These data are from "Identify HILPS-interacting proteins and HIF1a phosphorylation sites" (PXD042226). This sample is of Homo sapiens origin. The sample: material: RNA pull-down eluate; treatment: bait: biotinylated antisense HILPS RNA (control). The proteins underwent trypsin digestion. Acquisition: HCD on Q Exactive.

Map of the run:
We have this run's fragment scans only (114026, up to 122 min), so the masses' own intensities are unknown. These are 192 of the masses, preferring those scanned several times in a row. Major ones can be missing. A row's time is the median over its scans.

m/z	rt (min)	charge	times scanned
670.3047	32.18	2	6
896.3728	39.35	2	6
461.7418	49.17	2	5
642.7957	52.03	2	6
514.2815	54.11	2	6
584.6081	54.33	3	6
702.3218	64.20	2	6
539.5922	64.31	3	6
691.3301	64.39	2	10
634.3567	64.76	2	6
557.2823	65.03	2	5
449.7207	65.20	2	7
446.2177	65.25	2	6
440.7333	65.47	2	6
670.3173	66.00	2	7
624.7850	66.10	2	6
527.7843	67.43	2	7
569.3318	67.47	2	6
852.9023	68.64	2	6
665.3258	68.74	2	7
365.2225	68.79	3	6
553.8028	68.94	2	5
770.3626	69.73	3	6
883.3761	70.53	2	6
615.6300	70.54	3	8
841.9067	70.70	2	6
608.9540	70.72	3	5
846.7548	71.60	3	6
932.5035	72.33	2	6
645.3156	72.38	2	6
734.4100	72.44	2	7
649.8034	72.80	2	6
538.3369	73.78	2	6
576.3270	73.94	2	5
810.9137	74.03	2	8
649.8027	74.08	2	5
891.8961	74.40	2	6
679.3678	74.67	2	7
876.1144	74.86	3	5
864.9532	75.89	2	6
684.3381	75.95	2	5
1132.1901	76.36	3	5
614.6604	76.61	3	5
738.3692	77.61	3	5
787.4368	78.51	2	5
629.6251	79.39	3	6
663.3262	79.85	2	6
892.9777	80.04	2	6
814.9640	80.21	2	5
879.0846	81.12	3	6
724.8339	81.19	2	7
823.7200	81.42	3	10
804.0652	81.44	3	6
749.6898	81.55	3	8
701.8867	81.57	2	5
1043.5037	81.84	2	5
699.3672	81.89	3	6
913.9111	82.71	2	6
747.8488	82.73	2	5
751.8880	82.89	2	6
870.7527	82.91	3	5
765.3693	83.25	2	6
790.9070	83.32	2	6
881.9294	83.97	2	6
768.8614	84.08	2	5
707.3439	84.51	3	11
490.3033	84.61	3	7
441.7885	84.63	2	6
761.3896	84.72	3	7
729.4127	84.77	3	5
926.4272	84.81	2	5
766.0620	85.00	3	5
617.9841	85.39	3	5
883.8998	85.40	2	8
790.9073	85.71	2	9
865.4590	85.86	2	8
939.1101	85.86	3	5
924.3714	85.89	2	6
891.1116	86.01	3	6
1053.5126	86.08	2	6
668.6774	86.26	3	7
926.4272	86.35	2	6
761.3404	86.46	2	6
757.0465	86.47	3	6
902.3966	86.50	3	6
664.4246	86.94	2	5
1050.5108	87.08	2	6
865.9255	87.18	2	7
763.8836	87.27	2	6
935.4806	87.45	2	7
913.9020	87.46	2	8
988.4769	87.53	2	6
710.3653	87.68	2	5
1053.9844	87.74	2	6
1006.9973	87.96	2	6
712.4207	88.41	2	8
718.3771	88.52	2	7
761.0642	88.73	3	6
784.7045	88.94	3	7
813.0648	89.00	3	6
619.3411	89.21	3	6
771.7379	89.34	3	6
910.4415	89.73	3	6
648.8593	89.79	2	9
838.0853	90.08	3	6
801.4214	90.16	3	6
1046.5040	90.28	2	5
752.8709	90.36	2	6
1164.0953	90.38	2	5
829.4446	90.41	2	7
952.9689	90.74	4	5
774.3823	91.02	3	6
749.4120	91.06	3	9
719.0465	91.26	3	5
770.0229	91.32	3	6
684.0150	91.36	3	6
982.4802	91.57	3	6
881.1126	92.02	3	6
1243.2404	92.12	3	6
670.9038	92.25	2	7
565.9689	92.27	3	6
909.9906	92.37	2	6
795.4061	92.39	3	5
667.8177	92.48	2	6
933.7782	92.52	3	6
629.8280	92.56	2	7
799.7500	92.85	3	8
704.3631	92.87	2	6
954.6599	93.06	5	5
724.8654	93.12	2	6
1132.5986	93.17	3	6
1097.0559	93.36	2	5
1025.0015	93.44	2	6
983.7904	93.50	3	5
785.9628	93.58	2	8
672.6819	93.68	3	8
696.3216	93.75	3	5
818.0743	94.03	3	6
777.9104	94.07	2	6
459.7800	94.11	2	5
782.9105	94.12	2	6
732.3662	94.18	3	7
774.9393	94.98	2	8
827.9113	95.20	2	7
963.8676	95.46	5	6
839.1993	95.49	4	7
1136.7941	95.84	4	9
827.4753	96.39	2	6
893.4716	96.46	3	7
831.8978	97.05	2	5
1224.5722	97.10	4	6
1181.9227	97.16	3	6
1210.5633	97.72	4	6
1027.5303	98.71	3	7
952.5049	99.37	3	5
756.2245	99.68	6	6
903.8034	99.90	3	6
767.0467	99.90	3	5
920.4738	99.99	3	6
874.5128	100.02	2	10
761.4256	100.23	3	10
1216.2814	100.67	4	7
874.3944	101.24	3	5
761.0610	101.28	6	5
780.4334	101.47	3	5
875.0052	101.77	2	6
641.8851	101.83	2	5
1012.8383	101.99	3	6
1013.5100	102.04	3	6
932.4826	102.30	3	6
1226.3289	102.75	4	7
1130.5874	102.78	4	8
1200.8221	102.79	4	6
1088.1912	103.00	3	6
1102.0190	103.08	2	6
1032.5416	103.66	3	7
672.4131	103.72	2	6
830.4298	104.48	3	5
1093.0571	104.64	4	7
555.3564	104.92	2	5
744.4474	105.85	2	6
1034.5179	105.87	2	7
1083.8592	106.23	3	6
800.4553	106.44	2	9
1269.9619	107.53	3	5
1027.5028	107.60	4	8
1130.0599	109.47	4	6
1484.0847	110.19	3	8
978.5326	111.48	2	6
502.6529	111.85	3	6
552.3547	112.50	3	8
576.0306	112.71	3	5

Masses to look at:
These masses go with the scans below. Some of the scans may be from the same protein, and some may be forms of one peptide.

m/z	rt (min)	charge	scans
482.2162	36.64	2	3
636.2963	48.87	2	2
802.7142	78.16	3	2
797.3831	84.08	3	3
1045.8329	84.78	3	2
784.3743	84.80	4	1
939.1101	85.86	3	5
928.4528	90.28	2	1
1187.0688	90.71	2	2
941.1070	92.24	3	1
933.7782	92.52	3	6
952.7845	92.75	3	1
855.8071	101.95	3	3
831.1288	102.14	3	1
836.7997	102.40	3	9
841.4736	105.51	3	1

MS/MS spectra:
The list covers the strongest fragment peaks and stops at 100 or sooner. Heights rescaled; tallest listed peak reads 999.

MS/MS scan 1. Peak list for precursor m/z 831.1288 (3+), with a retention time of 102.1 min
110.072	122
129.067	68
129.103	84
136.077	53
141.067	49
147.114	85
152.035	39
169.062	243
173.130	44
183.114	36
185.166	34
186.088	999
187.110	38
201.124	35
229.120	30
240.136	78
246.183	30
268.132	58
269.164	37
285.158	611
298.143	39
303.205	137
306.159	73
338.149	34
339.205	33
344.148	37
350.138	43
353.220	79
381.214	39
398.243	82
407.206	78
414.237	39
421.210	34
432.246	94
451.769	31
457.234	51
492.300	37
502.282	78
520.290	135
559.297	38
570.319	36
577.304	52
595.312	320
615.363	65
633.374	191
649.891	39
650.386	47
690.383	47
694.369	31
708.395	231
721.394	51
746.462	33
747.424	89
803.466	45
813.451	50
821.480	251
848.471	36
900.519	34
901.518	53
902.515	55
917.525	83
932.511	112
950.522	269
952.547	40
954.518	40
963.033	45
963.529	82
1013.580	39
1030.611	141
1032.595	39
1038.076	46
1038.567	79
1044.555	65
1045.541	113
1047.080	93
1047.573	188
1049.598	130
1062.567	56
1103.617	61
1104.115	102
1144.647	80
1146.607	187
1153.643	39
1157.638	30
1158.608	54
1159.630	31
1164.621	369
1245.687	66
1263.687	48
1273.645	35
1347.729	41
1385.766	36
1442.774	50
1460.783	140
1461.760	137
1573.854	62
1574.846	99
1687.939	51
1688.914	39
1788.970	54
Peptide candidates:
* GQVLPAHTLLN[Ammonia-loss]TVDVELIYEGVK (prob. 0.35)
Source protein: Acetyl-CoA carboxylase 1 (ACACA, Q13085), if the peptide is right
Peak identities:
* 110.072 = imm H
* 129.103 = y1-H2O
* 136.077 = imm Y
* 147.114 = y1
* 169.062 = b2-NH3
* 173.130 = TV-CO internal
* 183.114 = TV-H2O internal
* 186.088 = b2
* 201.124 = TV internal
* 229.120 = VE internal
* 246.183 = y2
* 268.132 = b3-NH3
* 285.158 = b3
* 298.143 = N[Ammonia-loss]TV internal
* 303.205 = y3
* 306.159 = PAH internal
* 344.148 = DVE internal
* 350.138 = YEG internal
* 381.214 = b4-NH3
* 398.243 = b4
* 407.206 = PAHT internal
* 414.237 = y4-H2O
* 432.246 = y4
* 457.234 = DVEL internal
* 520.290 = PAHTL internal
* 577.304 = y5-H2O
* 595.312 = y5
* 633.374 = PAHTLL internal
* 690.383 = y6-H2O
* 708.395 = y6
* 803.466 = y7-H2O
* 821.480 = y7
* 917.525 = b9
* 932.511 = y8-H2O
* 950.522 = y8
* 954.518 = y17-H2O^2+
* 963.529 = y17^2+
* 1013.580 = b10-NH3
* 1030.611 = b10
* 1038.567 = y19-H2O^2+
* 1047.573 = y19^2+
* 1049.598 = y9
* 1104.115 = y20^2+
* 1144.647 = y21-H2O^2+
* 1146.607 = y10-H2O
* 1153.643 = y21^2+
* 1164.621 = y10
* 1245.687 = y11-H2O
* 1263.687 = y11
* 1347.729 = y12-NH3
* 1442.774 = b14
* 1461.760 = y13
* 1574.846 = y14
* 1687.939 = y15
* 1788.970 = y16

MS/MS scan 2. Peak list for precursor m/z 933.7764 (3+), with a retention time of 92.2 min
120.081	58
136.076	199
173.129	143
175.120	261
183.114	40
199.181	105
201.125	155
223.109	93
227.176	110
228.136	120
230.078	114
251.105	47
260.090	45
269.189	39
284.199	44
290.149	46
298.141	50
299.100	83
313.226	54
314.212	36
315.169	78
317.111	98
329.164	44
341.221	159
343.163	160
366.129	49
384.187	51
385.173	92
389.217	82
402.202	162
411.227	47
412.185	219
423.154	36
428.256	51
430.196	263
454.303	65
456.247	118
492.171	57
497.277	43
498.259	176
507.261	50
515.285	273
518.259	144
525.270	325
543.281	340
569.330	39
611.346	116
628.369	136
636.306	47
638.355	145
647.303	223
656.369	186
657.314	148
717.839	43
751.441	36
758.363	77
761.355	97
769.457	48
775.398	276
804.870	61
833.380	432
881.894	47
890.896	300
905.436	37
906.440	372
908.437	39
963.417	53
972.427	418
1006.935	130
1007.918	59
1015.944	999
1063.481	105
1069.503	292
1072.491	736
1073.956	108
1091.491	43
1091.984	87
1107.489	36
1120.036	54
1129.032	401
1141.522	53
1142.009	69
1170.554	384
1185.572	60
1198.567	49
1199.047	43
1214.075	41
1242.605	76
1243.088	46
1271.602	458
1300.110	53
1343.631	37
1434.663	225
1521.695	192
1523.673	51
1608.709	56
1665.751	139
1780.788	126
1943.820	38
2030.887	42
Peptide candidates:
* LSDGGLLLSYDGSSYTTYMKEEVDR (prob. 0.99)
Source protein: Acetyl-CoA carboxylase 1 (ACACA, Q13085)
Peak identities:
* 136.076 = imm Y
* 173.129 = a2
* 175.120 = y1
* 183.114 = b2-H2O
* 199.181 = LL-CO internal
* 201.125 = b2
* 223.109 = SY-CO internal
* 227.176 = LL internal
* 228.136 = GGL internal
* 230.078 = DGG internal
* 251.105 = SY internal
* 260.090 = SDG internal
* 284.199 = GLL internal
* 290.149 = y2
* 298.141 = b3-H2O
* 314.212 = LLS internal
* 317.111 = SDGG internal
* 341.221 = GGLL internal
* 343.163 = DGGL internal
* 366.129 = SYD internal
* 389.217 = y3
* 402.202 = a5
* 412.185 = b5-H2O
* 423.154 = SYDG internal
* 430.196 = b5
* 515.285 = a6
* 518.259 = y4
* 525.270 = b6-H2O
* 543.281 = b6
* 628.369 = a7
* 636.306 = y10^2+
* 638.355 = b7-H2O
* 647.303 = y5
* 656.369 = b7
* 717.839 = y11^2+
* 751.441 = b8-H2O
* 758.363 = y6-NH3
* 761.355 = y12^2+
* 769.457 = b8
* 775.398 = y6
* 804.870 = y13^2+
* 833.380 = y14^2+
* 881.894 = y15-H2O^2+
* 890.896 = y15^2+
* 906.440 = y7
* 963.417 = y16-H2O^2+
* 972.427 = y16^2+
* 1006.935 = y17-H2O^2+
* 1015.944 = y17^2+
* 1063.481 = y18-H2O^2+
* 1069.503 = y8
* 1072.491 = y18^2+
* 1120.036 = y19-H2O^2+
* 1129.032 = y19^2+
* 1141.522 = b21^2+
* 1170.554 = y9
* 1185.572 = y20^2+
* 1214.075 = y21^2+
* 1242.605 = y22^2+
* 1271.602 = y10
* 1300.110 = y23^2+
* 1343.631 = y24^2+
* 1434.663 = y11
* 1521.695 = y12
* 1608.709 = y13
* 1665.751 = y14
* 1780.788 = y15
* 1943.820 = y16
* 2030.887 = y17

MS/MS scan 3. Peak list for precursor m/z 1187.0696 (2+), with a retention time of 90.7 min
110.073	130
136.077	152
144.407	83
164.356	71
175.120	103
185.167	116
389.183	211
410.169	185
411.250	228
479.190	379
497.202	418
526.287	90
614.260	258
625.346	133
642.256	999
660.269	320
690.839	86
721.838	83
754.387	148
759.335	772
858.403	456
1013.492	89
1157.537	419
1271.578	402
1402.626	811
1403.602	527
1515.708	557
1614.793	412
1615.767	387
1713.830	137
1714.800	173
Peptide candidates:
* [Gln->pyro-Glu]-QSPNSYVVIMNGSC[Carbamidomethyl]VEVDVHR (prob. 0.90)
Source protein: Acetyl-CoA carboxylase 1 (ACACA, Q13085)
Peak identities:
* 110.073 = imm H
* 136.077 = imm Y
* 175.120 = y1
* 410.169 = b4
* 411.250 = y3
* 479.190 = b5-H2O
* 497.202 = b5
* 625.346 = y5
* 642.256 = b6-H2O
* 660.269 = b6
* 754.387 = y6
* 759.335 = b7
* 858.403 = b8
* 1013.492 = y8
* 1157.537 = y10
* 1271.578 = y11
* 1402.626 = y12
* 1515.708 = y13
* 1614.793 = y14
* 1713.830 = y15

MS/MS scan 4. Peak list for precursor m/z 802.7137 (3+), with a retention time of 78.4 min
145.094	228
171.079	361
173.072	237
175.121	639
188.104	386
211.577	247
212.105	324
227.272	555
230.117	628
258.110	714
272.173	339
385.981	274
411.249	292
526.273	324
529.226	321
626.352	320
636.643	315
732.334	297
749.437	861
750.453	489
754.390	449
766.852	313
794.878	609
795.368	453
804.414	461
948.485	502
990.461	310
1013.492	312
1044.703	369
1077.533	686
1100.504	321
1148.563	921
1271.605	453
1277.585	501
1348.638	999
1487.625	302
Relative to scan 3, this peptide measures about 32.99 Da heavier. The peaks in common include scan 3's y1, y3, y6, y8 and y11.
Peptide candidates:
* QSPNSYVVIM[Oxidation]NGSC[Carbamidomethyl]VEVDVHR (prob. 0.90)
Source protein: Acetyl-CoA carboxylase 1 (ACACA, Q13085)
Peak identities:
* 175.121 = y1
* 188.104 = a2
* 411.249 = y3
* 526.273 = y4
* 754.390 = y6
* 990.461 = y17^2+
* 1013.492 = y8
* 1100.504 = y9
* 1271.605 = y11

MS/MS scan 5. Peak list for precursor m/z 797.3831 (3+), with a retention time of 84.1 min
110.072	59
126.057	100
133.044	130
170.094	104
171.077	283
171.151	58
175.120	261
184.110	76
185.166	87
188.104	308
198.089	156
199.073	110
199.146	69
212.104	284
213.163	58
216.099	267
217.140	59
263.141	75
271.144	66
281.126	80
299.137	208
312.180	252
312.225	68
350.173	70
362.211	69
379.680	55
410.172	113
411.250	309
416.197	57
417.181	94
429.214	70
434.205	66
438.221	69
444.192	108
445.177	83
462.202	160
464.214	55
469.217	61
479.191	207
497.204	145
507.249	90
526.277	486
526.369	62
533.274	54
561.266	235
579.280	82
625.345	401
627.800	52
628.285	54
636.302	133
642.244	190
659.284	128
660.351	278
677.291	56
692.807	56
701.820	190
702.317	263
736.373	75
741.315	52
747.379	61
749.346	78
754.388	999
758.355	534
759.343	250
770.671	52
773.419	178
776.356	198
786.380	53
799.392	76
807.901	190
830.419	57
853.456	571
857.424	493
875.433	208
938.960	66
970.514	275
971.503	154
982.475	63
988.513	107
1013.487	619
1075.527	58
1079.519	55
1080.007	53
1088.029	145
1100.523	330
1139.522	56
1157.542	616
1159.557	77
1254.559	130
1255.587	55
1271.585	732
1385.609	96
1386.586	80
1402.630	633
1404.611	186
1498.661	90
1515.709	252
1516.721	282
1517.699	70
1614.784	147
Against scan 4, the neutral mass is about 15.99 Da lighter. The peaks in common include scan 4's y1, y3, y4, y6, y8, y9 and y11. Moved by the same mass, divided by the ion's charge: that scan's y17^2+ to 982.475.
Peptide candidates:
* QSPNSYVVIMNGSC[Carbamidomethyl]VEVDVHR (prob. 0.99)
Source protein: Acetyl-CoA carboxylase 1 (ACACA, Q13085)
Peak identities:
* 110.072 = imm H
* 133.044 = imm C(cam)
* 171.151 = VV-CO internal
* 175.120 = y1
* 184.110 = PN-CO internal
* 185.166 = VI-CO internal
* 188.104 = a2
* 198.089 = b2-H2O
* 199.073 = b2-NH3
* 199.146 = VV internal
* 212.104 = PN internal
* 213.163 = VI internal
* 216.099 = b2
* 263.141 = YV internal
* 281.126 = SPN-H2O internal
* 299.137 = SPN internal
* 312.180 = y2
* 350.173 = SYV internal
* 362.211 = YVV internal
* 410.172 = b4-NH3
* 411.250 = y3
* 416.197 = IMNG internal
* 462.202 = PNSY internal
* 464.214 = NSYV internal
* 497.204 = b5-NH3
* 507.249 = y8^2+
* 526.277 = y4
* 561.266 = PNSYV internal
* 579.280 = y10^2+
* 625.345 = y5
* 636.302 = y11^2+
* 659.284 = b6-H2O
* 677.291 = b6
* 692.807 = y12-H2O^2+
* 701.820 = y12^2+
* 702.317 = y12^2+ 13C
* 736.373 = y6-H2O
* 749.346 = y13-H2O^2+
* 754.388 = y6
* 758.355 = y13^2+
* 759.343 = b7-NH3
* 776.356 = b7
* 799.392 = y14-NH3^2+
* 807.901 = y14^2+
* 853.456 = y7
* 857.424 = y15^2+
* 875.433 = b8
* 938.960 = y16^2+
* 970.514 = b9-H2O
* 982.475 = y17^2+
* 988.513 = b9
* 1013.487 = y8
* 1079.519 = y19-NH3^2+
* 1088.029 = y19^2+
* 1100.523 = y9
* 1139.522 = y10-H2O
* 1157.542 = y10
* 1254.559 = y11-NH3
* 1271.585 = y11
* 1385.609 = y12-NH3
* 1402.630 = y12
* 1515.709 = y13
* 1516.721 = y13 13C
* 1614.784 = y14

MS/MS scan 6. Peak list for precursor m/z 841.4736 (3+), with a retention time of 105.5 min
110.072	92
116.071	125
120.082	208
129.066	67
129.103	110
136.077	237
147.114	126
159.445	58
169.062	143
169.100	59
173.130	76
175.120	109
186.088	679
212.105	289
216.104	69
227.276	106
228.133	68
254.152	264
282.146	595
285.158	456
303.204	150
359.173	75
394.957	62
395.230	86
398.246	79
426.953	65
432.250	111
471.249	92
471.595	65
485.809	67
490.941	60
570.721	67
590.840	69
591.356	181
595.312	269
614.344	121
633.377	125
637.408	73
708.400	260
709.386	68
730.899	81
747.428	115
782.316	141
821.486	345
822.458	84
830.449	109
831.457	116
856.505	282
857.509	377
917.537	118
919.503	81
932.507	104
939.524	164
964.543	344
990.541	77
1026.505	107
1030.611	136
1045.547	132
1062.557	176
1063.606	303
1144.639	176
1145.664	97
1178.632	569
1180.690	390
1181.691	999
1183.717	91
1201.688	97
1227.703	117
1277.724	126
Peptide candidates:
* GQVLPAHTLLNTVDVE[Methyl]LIYEGVK (prob. 0.90)
Source protein: Acetyl-CoA carboxylase 1 (ACACA, Q13085)
Peak identities:
* 110.072 = imm H
* 129.103 = y1-H2O
* 136.077 = imm Y
* 147.114 = y1
* 169.062 = b2-NH3
* 186.088 = b2
* 285.158 = b3
* 303.204 = y3
* 398.246 = b4
* 432.250 = y4
* 471.249 = DVE[Methyl]L internal
* 595.312 = y5
* 614.344 = b12-H2O^2+
* 633.377 = PAHTLL internal
* 708.400 = y6
* 821.486 = y7
* 917.537 = b9
* 964.543 = y8
* 1030.611 = b10
* 1063.606 = y9
* 1144.639 = b11
* 1178.632 = y10
* 1227.703 = b12-H2O
* 1277.724 = y11

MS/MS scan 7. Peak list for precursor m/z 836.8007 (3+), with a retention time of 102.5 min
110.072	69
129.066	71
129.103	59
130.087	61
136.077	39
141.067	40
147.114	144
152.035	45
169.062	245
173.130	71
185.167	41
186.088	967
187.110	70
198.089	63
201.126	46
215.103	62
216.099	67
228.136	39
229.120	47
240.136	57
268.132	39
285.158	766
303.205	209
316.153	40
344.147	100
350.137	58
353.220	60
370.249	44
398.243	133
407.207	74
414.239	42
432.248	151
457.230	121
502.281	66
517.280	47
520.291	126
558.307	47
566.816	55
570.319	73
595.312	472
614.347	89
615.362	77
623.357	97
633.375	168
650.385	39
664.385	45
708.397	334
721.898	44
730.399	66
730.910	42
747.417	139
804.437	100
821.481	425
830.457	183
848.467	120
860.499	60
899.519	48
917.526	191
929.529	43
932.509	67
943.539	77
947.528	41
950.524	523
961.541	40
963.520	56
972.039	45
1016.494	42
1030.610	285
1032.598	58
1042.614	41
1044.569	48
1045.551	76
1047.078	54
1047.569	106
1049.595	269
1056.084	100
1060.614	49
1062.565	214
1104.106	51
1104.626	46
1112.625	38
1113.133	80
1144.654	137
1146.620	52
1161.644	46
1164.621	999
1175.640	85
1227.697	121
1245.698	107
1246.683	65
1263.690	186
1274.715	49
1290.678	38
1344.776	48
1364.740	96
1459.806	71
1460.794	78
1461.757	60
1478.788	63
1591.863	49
Against scan 6, the neutral mass is about 14.02 Da lighter. The peaks in common include that scan's b10, b11, y1, y3, y4, y5, y6 and y7. Moved by the same mass: that scan's y8 to 950.524, y9 to 1049.595, y10 to 1164.621, y11 to 1263.690.
Peptide candidates:
* GQVLPAHTLLNTVDVELIYEGVK (prob. 0.99)
Source protein: Acetyl-CoA carboxylase 1 (ACACA, Q13085)
Peak identities:
* 110.072 = imm H
* 129.103 = y1-H2O
* 130.087 = y1-NH3
* 136.077 = imm Y
* 147.114 = y1
* 169.062 = b2-NH3
* 173.130 = TV-CO internal
* 186.088 = b2
* 187.110 = VD-CO internal
* 198.089 = NT-H2O internal
* 201.126 = TV internal
* 215.103 = VD internal
* 216.099 = NT internal
* 228.136 = QV internal
* 229.120 = VE internal
* 268.132 = b3-NH3
* 285.158 = b3
* 303.205 = y3
* 316.153 = TVD internal
* 344.147 = DVE internal
* 350.137 = YEG internal
* 370.249 = a4
* 398.243 = b4
* 407.207 = PAHT internal
* 414.239 = y4-H2O
* 432.248 = y4
* 457.230 = DVEL internal
* 520.291 = PAHTL internal
* 595.312 = y5
* 614.347 = b12-H2O^2+
* 623.357 = b12^2+
* 633.375 = PAHTLL internal
* 708.397 = y6
* 730.399 = b14^2+
* 804.437 = b8
* 821.481 = y7
* 899.519 = b9-H2O
* 917.526 = b9
* 932.509 = y8-H2O
* 950.524 = y8
* 963.520 = y17-NH3^2+
* 972.039 = y17^2+
* 1030.610 = b10
* 1047.078 = y19-H2O^2+
* 1047.569 = y19-NH3^2+
* 1049.595 = y9
* 1056.084 = y19^2+
* 1104.106 = y20-NH3^2+
* 1112.625 = y20^2+
* 1113.133 = y20^2+ 13C
* 1144.654 = b11
* 1146.620 = y10-H2O
* 1164.621 = y10
* 1227.697 = b12-H2O
* 1245.698 = b12
* 1263.690 = y11
* 1344.776 = b13
* 1364.740 = y12
* 1459.806 = b14
* 1461.757 = y13-NH3
* 1478.788 = y13
* 1591.863 = y14

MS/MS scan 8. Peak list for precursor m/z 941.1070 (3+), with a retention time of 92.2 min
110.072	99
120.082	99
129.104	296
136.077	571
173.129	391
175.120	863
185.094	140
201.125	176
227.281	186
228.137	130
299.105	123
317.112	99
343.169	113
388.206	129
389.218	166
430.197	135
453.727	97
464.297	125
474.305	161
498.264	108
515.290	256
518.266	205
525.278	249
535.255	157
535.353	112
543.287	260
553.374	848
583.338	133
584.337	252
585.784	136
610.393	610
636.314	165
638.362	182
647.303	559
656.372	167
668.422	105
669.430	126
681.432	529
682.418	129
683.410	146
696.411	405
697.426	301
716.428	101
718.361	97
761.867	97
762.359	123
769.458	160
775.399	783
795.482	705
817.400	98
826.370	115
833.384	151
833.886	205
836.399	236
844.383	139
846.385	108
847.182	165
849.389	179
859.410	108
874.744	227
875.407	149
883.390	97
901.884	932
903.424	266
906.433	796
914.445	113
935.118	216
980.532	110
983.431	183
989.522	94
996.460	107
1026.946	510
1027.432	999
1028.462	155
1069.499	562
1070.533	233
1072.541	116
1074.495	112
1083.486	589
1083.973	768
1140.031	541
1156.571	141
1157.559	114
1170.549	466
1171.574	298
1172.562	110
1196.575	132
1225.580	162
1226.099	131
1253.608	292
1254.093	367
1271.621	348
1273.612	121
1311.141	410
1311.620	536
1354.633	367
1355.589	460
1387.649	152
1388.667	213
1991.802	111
Against scan 2, the neutral mass is about 21.99 Da heavier. The peaks in common include scan 2's y5, y6, y7, y8, y9, y10, y10^2+ and y14^2+. Shifted by that mass, divided by the ion's charge: scan 2's y15^2+ to 901.884, y16^2+ to 983.431, y17^2+ to 1026.946, y18^2+ to 1083.486, y19^2+ to 1140.031.
Peptide candidates:
* LSDGGLLLSYDGSSYTTYMKEEVDR, carrying a sodium ion in place of a proton (+21.982 Da) at an undetermined site (prob. 0.90)
Source protein: Acetyl-CoA carboxylase 1 (ACACA, Q13085)
Peak identities:
* 136.077 = imm Y
* 173.129 = a2
* 175.120 = y1
* 201.125 = b2
* 228.137 = GGL internal
* 317.112 = SDGG internal
* 388.206 = y6^2+
* 389.218 = y3
* 430.197 = b5
* 453.727 = y7^2+
* 515.290 = a6
* 518.266 = y4
* 525.278 = b6-H2O
* 535.255 = y8^2+
* 543.287 = b6
* 585.784 = y9^2+
* 636.314 = y10^2+
* 638.362 = b7-H2O
* 647.303 = y5
* 656.372 = b7
* 769.458 = b8
* 775.399 = y6
* 833.384 = y14^2+
* 833.886 = y14^2+ 13C
* 901.884 = y15^2+
* 906.433 = y7
* 935.118 = precursor-H2O^3+
* 983.431 = y16^2+
* 1026.946 = y17^2+
* 1069.499 = y8
* 1074.495 = y18-H2O^2+
* 1083.486 = y18^2+
* 1140.031 = y19^2+
* 1156.571 = b11
* 1170.549 = y9
* 1196.575 = y20^2+
* 1253.608 = y10-H2O
* 1271.621 = y10
* 1354.633 = y24^2+
* 1387.649 = b14

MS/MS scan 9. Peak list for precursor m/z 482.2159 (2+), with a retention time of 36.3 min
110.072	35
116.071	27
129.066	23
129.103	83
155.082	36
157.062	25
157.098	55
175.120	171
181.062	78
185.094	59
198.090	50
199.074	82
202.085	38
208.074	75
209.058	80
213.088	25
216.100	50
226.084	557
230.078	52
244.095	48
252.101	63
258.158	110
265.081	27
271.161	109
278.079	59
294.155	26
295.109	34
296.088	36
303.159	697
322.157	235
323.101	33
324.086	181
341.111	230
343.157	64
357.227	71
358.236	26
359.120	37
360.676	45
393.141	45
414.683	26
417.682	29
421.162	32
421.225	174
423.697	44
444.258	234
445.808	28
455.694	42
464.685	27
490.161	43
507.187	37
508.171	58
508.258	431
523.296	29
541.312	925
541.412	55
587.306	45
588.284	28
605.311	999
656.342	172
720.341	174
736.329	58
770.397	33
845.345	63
Peptide candidates:
* ENDPSVM[Oxidation]R (prob. 0.99)
Source protein: Acetyl-CoA carboxylase 1 (ACACA, Q13085)
Peak identities:
* 157.098 = PS-CO internal
* 175.120 = y1
* 185.094 = PS internal
* 202.085 = ND-CO internal
* 213.088 = DP internal
* 216.100 = a2
* 226.084 = b2-H2O
* 230.078 = ND internal
* 244.095 = b2
* 258.158 = y2-CH4SO
* 271.161 = y5-CH4SO^2+
* 294.155 = y5-H2O^2+
* 303.159 = y5^2+
* 322.157 = y2
* 341.111 = b3-H2O
* 357.227 = y3-CH4SO
* 359.120 = b3
* 360.676 = y6^2+
* 421.225 = y3
* 444.258 = y4-CH4SO
* 508.258 = y4
* 541.312 = y5-CH4SO
* 587.306 = y5-H2O
* 588.284 = y5-NH3
* 605.311 = y5
* 656.342 = y6-CH4SO
* 720.341 = y6

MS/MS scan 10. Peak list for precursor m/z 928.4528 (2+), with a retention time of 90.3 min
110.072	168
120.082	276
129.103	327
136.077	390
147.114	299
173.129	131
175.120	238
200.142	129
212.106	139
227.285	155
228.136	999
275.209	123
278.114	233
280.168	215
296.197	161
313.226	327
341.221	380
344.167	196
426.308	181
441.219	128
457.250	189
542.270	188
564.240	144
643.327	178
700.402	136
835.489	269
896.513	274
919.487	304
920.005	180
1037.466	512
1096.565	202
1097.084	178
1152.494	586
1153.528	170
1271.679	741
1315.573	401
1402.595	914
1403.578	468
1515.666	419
Peptide candidates:
* GGLLLSYDGSSYTTYMK (prob. 0.99)
Source protein: Acetyl-CoA carboxylase 1 (ACACA, Q13085)
Peak identities:
* 129.103 = y1-H2O
* 136.077 = imm Y
* 147.114 = y1
* 200.142 = a3
* 228.136 = b3
* 313.226 = a4
* 341.221 = b4
* 441.219 = y3
* 542.270 = y4
* 1037.466 = y9
* 1152.494 = y10
* 1315.573 = y11
* 1402.595 = y12
* 1515.666 = y13

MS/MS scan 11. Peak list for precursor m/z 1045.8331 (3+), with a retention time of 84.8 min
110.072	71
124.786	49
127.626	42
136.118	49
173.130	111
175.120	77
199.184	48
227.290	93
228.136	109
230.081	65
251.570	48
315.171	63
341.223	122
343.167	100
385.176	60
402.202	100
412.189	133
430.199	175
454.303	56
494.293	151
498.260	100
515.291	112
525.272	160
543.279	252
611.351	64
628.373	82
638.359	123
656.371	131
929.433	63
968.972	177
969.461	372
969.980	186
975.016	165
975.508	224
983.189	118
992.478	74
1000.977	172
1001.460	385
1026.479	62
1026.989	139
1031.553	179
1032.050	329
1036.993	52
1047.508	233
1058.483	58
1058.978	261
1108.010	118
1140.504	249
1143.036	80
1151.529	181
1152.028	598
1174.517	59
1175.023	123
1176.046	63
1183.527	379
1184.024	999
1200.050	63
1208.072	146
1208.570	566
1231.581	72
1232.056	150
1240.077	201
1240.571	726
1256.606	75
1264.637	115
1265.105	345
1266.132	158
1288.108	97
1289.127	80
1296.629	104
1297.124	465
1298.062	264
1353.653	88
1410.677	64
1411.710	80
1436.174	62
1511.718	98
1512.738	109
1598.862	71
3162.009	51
Peptide candidates: no confident match

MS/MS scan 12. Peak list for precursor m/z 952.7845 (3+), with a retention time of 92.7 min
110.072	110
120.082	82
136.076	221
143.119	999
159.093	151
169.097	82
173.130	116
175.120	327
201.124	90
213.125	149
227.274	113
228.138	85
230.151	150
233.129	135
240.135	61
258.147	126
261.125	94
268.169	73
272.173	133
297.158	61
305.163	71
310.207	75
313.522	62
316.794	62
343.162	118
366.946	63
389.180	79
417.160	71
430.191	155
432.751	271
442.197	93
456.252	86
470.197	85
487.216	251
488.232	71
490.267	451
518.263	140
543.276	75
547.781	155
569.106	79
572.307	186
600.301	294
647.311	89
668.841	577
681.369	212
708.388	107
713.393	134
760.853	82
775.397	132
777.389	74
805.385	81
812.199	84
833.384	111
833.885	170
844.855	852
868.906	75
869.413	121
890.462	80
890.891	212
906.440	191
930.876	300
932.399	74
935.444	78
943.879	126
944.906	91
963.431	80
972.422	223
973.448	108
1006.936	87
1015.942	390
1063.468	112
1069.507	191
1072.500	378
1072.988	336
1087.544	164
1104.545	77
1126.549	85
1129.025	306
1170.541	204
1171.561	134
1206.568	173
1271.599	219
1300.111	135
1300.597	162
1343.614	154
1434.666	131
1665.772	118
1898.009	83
Relative to scan 2, this peptide measures about 57.02 Da heavier. Shared peaks include that scan's y14, y14^2+, y15^2+, y16^2+, y17^2+, y19^2+, y23^2+ and y24^2+. Shifted by that mass: that scan's b2 to 258.147, b5 to 487.216, b6 to 600.301, b7 to 713.393.
Peptide candidates:
* [Carbamidomethyl]-LSDGGLLLSYDGSSYTTYMKEEVDR (prob. 0.85)
Source protein: Acetyl-CoA carboxylase 1 (ACACA, Q13085)
Peak identities:
* 136.076 = imm Y
* 143.119 = a1
* 173.130 = LS-CO internal
* 175.120 = y1
* 201.124 = LS internal
* 230.151 = a2
* 240.135 = b2-H2O
* 258.147 = b2
* 343.162 = DGGL internal
* 430.191 = b4
* 487.216 = b5
* 518.263 = y4
* 572.307 = a6
* 600.301 = b6
* 647.311 = y5
* 713.393 = b7
* 775.397 = y6
* 833.384 = y14^2+
* 833.885 = y14^2+ 13C
* 890.891 = y15^2+
* 906.440 = y7
* 963.431 = y16-H2O^2+
* 972.422 = y16^2+
* 1006.936 = y17-H2O^2+
* 1015.942 = y17^2+
* 1063.468 = y18-H2O^2+
* 1069.507 = y8
* 1129.025 = y19^2+
* 1170.541 = y9
* 1271.599 = y10
* 1300.111 = y23^2+
* 1343.614 = y24^2+
* 1434.666 = y11
* 1665.772 = y14

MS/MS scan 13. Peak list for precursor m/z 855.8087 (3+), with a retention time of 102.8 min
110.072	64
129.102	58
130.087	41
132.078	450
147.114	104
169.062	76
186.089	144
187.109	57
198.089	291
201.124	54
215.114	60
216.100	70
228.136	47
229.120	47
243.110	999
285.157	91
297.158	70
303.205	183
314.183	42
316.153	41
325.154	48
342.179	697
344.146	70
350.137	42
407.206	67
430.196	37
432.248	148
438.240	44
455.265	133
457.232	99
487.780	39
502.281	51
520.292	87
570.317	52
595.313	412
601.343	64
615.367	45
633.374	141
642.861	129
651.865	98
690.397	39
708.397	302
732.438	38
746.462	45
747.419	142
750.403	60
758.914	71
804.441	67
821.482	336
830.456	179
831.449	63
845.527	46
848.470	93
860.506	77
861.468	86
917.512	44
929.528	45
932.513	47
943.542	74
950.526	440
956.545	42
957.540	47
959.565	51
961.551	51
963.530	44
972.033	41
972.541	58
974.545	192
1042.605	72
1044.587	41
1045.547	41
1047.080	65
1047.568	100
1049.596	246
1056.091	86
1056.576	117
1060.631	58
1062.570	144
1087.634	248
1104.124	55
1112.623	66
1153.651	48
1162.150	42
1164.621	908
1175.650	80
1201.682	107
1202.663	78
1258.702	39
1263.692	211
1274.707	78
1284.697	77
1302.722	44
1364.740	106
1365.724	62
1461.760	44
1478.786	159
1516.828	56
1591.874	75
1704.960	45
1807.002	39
Peptide candidates:
* [Carbamidomethyl]-GQVLPAHTLLNTVDVELIYEGVK (prob. 0.30)
Source protein: Acetyl-CoA carboxylase 1 (ACACA, Q13085), if the peptide is right
Peak identities:
* 110.072 = imm H
* 129.102 = y1-H2O
* 130.087 = y1-NH3
* 147.114 = y1
* 198.089 = NT-H2O internal
* 201.124 = TV internal
* 215.114 = a2
* 216.100 = NT internal
* 228.136 = QV internal
* 229.120 = VE internal
* 243.110 = b2
* 303.205 = y3
* 314.183 = a3
* 316.153 = TVD internal
* 325.154 = b3-NH3
* 342.179 = b3
* 344.146 = DVE internal
* 350.137 = YEG internal
* 407.206 = PAHT internal
* 430.196 = NTVD internal
* 432.248 = y4
* 438.240 = b4-NH3
* 455.265 = b4
* 457.232 = DVEL internal
* 487.780 = b9^2+
* 520.292 = PAHTL internal
* 595.313 = y5
* 601.343 = b11^2+
* 633.374 = PAHTLL internal
* 642.861 = b12-H2O^2+
* 651.865 = b12^2+
* 708.397 = y6
* 750.403 = b14-NH3^2+
* 758.914 = b14^2+
* 821.482 = y7
* 861.468 = b8
* 932.513 = y8-H2O
* 950.526 = y8
* 956.545 = b9-H2O
* 957.540 = b9-H2O 13C
* 963.530 = y17-NH3^2+
* 972.033 = y17^2+
* 972.541 = y17^2+ 13C
* 974.545 = b9
* 1047.080 = y19-H2O^2+
* 1047.568 = y19-NH3^2+
* 1049.596 = y9
* 1056.091 = y19^2+
* 1087.634 = b10
* 1112.623 = y20^2+
* 1153.651 = y21-NH3^2+
* 1162.150 = y21^2+
* 1164.621 = y10
* 1201.682 = b11
* 1263.692 = y11
* 1302.722 = b12
* 1364.740 = y12
* 1461.760 = y13-NH3
* 1478.786 = y13
* 1516.828 = b14
* 1591.874 = y14
* 1704.960 = y15

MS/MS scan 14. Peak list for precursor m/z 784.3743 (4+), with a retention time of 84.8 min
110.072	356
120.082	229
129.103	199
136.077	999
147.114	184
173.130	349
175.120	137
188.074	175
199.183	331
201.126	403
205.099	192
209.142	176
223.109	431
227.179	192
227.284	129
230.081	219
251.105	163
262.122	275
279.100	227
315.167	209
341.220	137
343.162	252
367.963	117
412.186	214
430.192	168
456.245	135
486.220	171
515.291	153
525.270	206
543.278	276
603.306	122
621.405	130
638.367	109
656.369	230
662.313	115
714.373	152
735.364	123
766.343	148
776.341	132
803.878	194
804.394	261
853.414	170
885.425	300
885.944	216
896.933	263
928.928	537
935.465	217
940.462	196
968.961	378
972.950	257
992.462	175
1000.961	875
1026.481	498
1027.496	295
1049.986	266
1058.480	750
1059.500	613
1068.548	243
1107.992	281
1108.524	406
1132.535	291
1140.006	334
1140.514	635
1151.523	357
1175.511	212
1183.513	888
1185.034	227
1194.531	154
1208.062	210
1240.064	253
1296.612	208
Relative to scan 2, this peptide measures about 335.16 Da heavier. Recurring here: that scan's b2, b5, b6, b7 and y1. Moved by the same mass, divided by the ion's charge: that scan's y10^2+ to 803.878 (y12^2+ here), y11^2+ to 885.425 (y13^2+ here), y12^2+ to 928.928 (y14^2+ here), y14^2+ to 1000.961 (y16^2+ here), y15^2+ to 1058.480 (y17^2+ here).
Peptide candidates:
* LSDGGLLLSYDGSSYTTYM[Oxidation]KEEVDRYR (prob. 0.99)
Source protein: Acetyl-CoA carboxylase 1 (ACACA, Q13085)
Peak identities:
* 136.077 = imm Y
* 173.130 = a2
* 175.120 = y1
* 199.183 = LL-CO internal
* 201.126 = b2
* 223.109 = SY-CO internal
* 227.179 = LL internal
* 230.081 = DGG internal
* 251.105 = SY internal
* 279.100 = YD internal
* 341.220 = GGLL internal
* 343.162 = DGGL internal
* 412.186 = b5-H2O
* 430.192 = b5
* 525.270 = b6-H2O
* 543.278 = b6
* 638.367 = b7-H2O
* 656.369 = b7
* 803.878 = y12^2+
* 853.414 = y13-CH4SO^2+
* 885.425 = y13^2+
* 896.933 = y14-CH4SO^2+
* 928.928 = y14^2+
* 940.462 = y24^3+
* 968.961 = y16-CH4SO^2+
* 992.462 = y16-NH3^2+
* 1000.961 = y16^2+
* 1026.481 = y17-CH4SO^2+
* 1058.480 = y17^2+
* 1140.006 = y18^2+
* 1140.514 = b21-H2O^2+
* 1151.523 = y19-CH4SO^2+
* 1183.513 = y19^2+
* 1208.062 = y20-CH4SO^2+
* 1240.064 = y20^2+
* 1296.612 = y21^2+

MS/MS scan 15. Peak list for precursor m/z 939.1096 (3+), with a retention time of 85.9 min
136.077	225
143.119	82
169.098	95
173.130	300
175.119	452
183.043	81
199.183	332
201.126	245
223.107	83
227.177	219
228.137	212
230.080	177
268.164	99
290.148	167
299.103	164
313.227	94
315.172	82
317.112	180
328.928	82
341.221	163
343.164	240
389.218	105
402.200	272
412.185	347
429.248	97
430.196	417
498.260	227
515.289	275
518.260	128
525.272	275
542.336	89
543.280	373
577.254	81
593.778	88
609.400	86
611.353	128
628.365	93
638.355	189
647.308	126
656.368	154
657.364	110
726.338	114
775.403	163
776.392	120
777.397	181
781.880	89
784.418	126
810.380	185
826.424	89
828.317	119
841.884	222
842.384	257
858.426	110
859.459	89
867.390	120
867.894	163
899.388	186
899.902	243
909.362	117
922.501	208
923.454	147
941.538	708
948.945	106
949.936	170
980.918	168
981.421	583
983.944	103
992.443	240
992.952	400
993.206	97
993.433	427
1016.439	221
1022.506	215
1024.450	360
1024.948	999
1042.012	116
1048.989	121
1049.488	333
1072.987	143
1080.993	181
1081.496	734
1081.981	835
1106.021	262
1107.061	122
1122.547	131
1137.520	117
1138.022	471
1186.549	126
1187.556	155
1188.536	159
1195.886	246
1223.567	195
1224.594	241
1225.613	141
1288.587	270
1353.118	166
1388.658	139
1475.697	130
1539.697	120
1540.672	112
Compared with scan 2, this peptide measures about 16.00 Da heavier. Shared peaks include scan 2's b6, b7, y1, y2, y3, y4, y5 and y6. Shifted by that mass: that scan's y9 to 1186.549.
Peptide candidates:
* LSDGGLLLSYDGSSYTTYM[Oxidation]KEEVDR (prob. 0.90)
Source protein: Acetyl-CoA carboxylase 1 (ACACA, Q13085)
Peak identities:
* 136.077 = imm Y
* 173.130 = a2
* 175.119 = y1
* 201.126 = b2
* 290.148 = y2
* 389.218 = y3
* 402.200 = a5
* 412.185 = b5-H2O
* 430.196 = b5
* 515.289 = a6
* 518.260 = y4
* 525.272 = b6-H2O
* 543.280 = b6
* 593.778 = y9^2+
* 638.355 = b7-H2O
* 647.308 = y5
* 656.368 = b7
* 775.403 = y6
* 1122.547 = y9-CH4SO
* 1186.549 = y9
* 1187.556 = y9 13C

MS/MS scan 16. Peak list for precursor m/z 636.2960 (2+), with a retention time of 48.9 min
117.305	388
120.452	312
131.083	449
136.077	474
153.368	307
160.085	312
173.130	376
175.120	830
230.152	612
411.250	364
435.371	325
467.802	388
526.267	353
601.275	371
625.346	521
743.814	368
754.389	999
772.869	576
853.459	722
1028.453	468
Relative to scan 5, this peptide measures about 1118.55 Da lighter. The peaks in common include scan 5's y1, y3, y5, y6 and y7.
Peptide candidates:
* NGSC[Carbamidomethyl]VEVDVHR (prob. 0.99)
Source protein: Acetyl-CoA carboxylase 1 (ACACA, Q13085)
Peak identities:
* 175.120 = y1
* 411.250 = y3
* 625.346 = y5
* 754.389 = y6
* 853.459 = y7

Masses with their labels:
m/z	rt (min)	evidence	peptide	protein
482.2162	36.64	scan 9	ENDPSVM[Oxidation]R	ACACA
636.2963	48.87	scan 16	NGSC[Carbamidomethyl]VEVDVHR	ACACA
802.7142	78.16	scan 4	QSPNSYVVIM[Oxidation]NGSC[Carbamidomethyl]VEVDVHR	ACACA
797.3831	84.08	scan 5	QSPNSYVVIMNGSC[Carbamidomethyl]VEVDVHR	ACACA
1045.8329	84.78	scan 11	unknown	-
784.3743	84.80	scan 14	LSDGGLLLSYDGSSYTTYM[Oxidation]KEEVDRYR	ACACA
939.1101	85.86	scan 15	LSDGGLLLSYDGSSYTTYM[Oxidation]KEEVDR	ACACA
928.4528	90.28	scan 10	GGLLLSYDGSSYTTYMK	ACACA
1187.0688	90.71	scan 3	[Gln->pyro-Glu]-QSPNSYVVIMNGSC[Carbamidomethyl]VEVDVHR	ACACA
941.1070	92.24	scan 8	LSDGGLLLSYDGSSYTTYMKEEVDR plus a sodium ion in place of a proton (+21.982 Da), site not determined	ACACA
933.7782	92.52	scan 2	LSDGGLLLSYDGSSYTTYMKEEVDR	ACACA
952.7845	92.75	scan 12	[Carbamidomethyl]-LSDGGLLLSYDGSSYTTYMKEEVDR	ACACA
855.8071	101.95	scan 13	[Carbamidomethyl]-GQVLPAHTLLNTVDVELIYEGVK (only a guess)	ACACA, if the peptide is right
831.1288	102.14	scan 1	GQVLPAHTLLN[Ammonia-loss]TVDVELIYEGVK (only a guess)	ACACA, if the peptide is right
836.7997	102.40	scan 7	GQVLPAHTLLNTVDVELIYEGVK	ACACA
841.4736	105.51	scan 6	GQVLPAHTLLNTVDVE[Methyl]LIYEGVK	ACACA

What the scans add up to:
- Scans 2, 3, 4, 5, 6, 7, 8, 9, 10, 12, 14, 15 and 16: 7 peptides of Acetyl-CoA carboxylase 1 (ACACA, Q13085). These scans cover residues 658-680, 688-735 and 748-755 of its 2346 residues. Scans 1 and 13 may belong here too.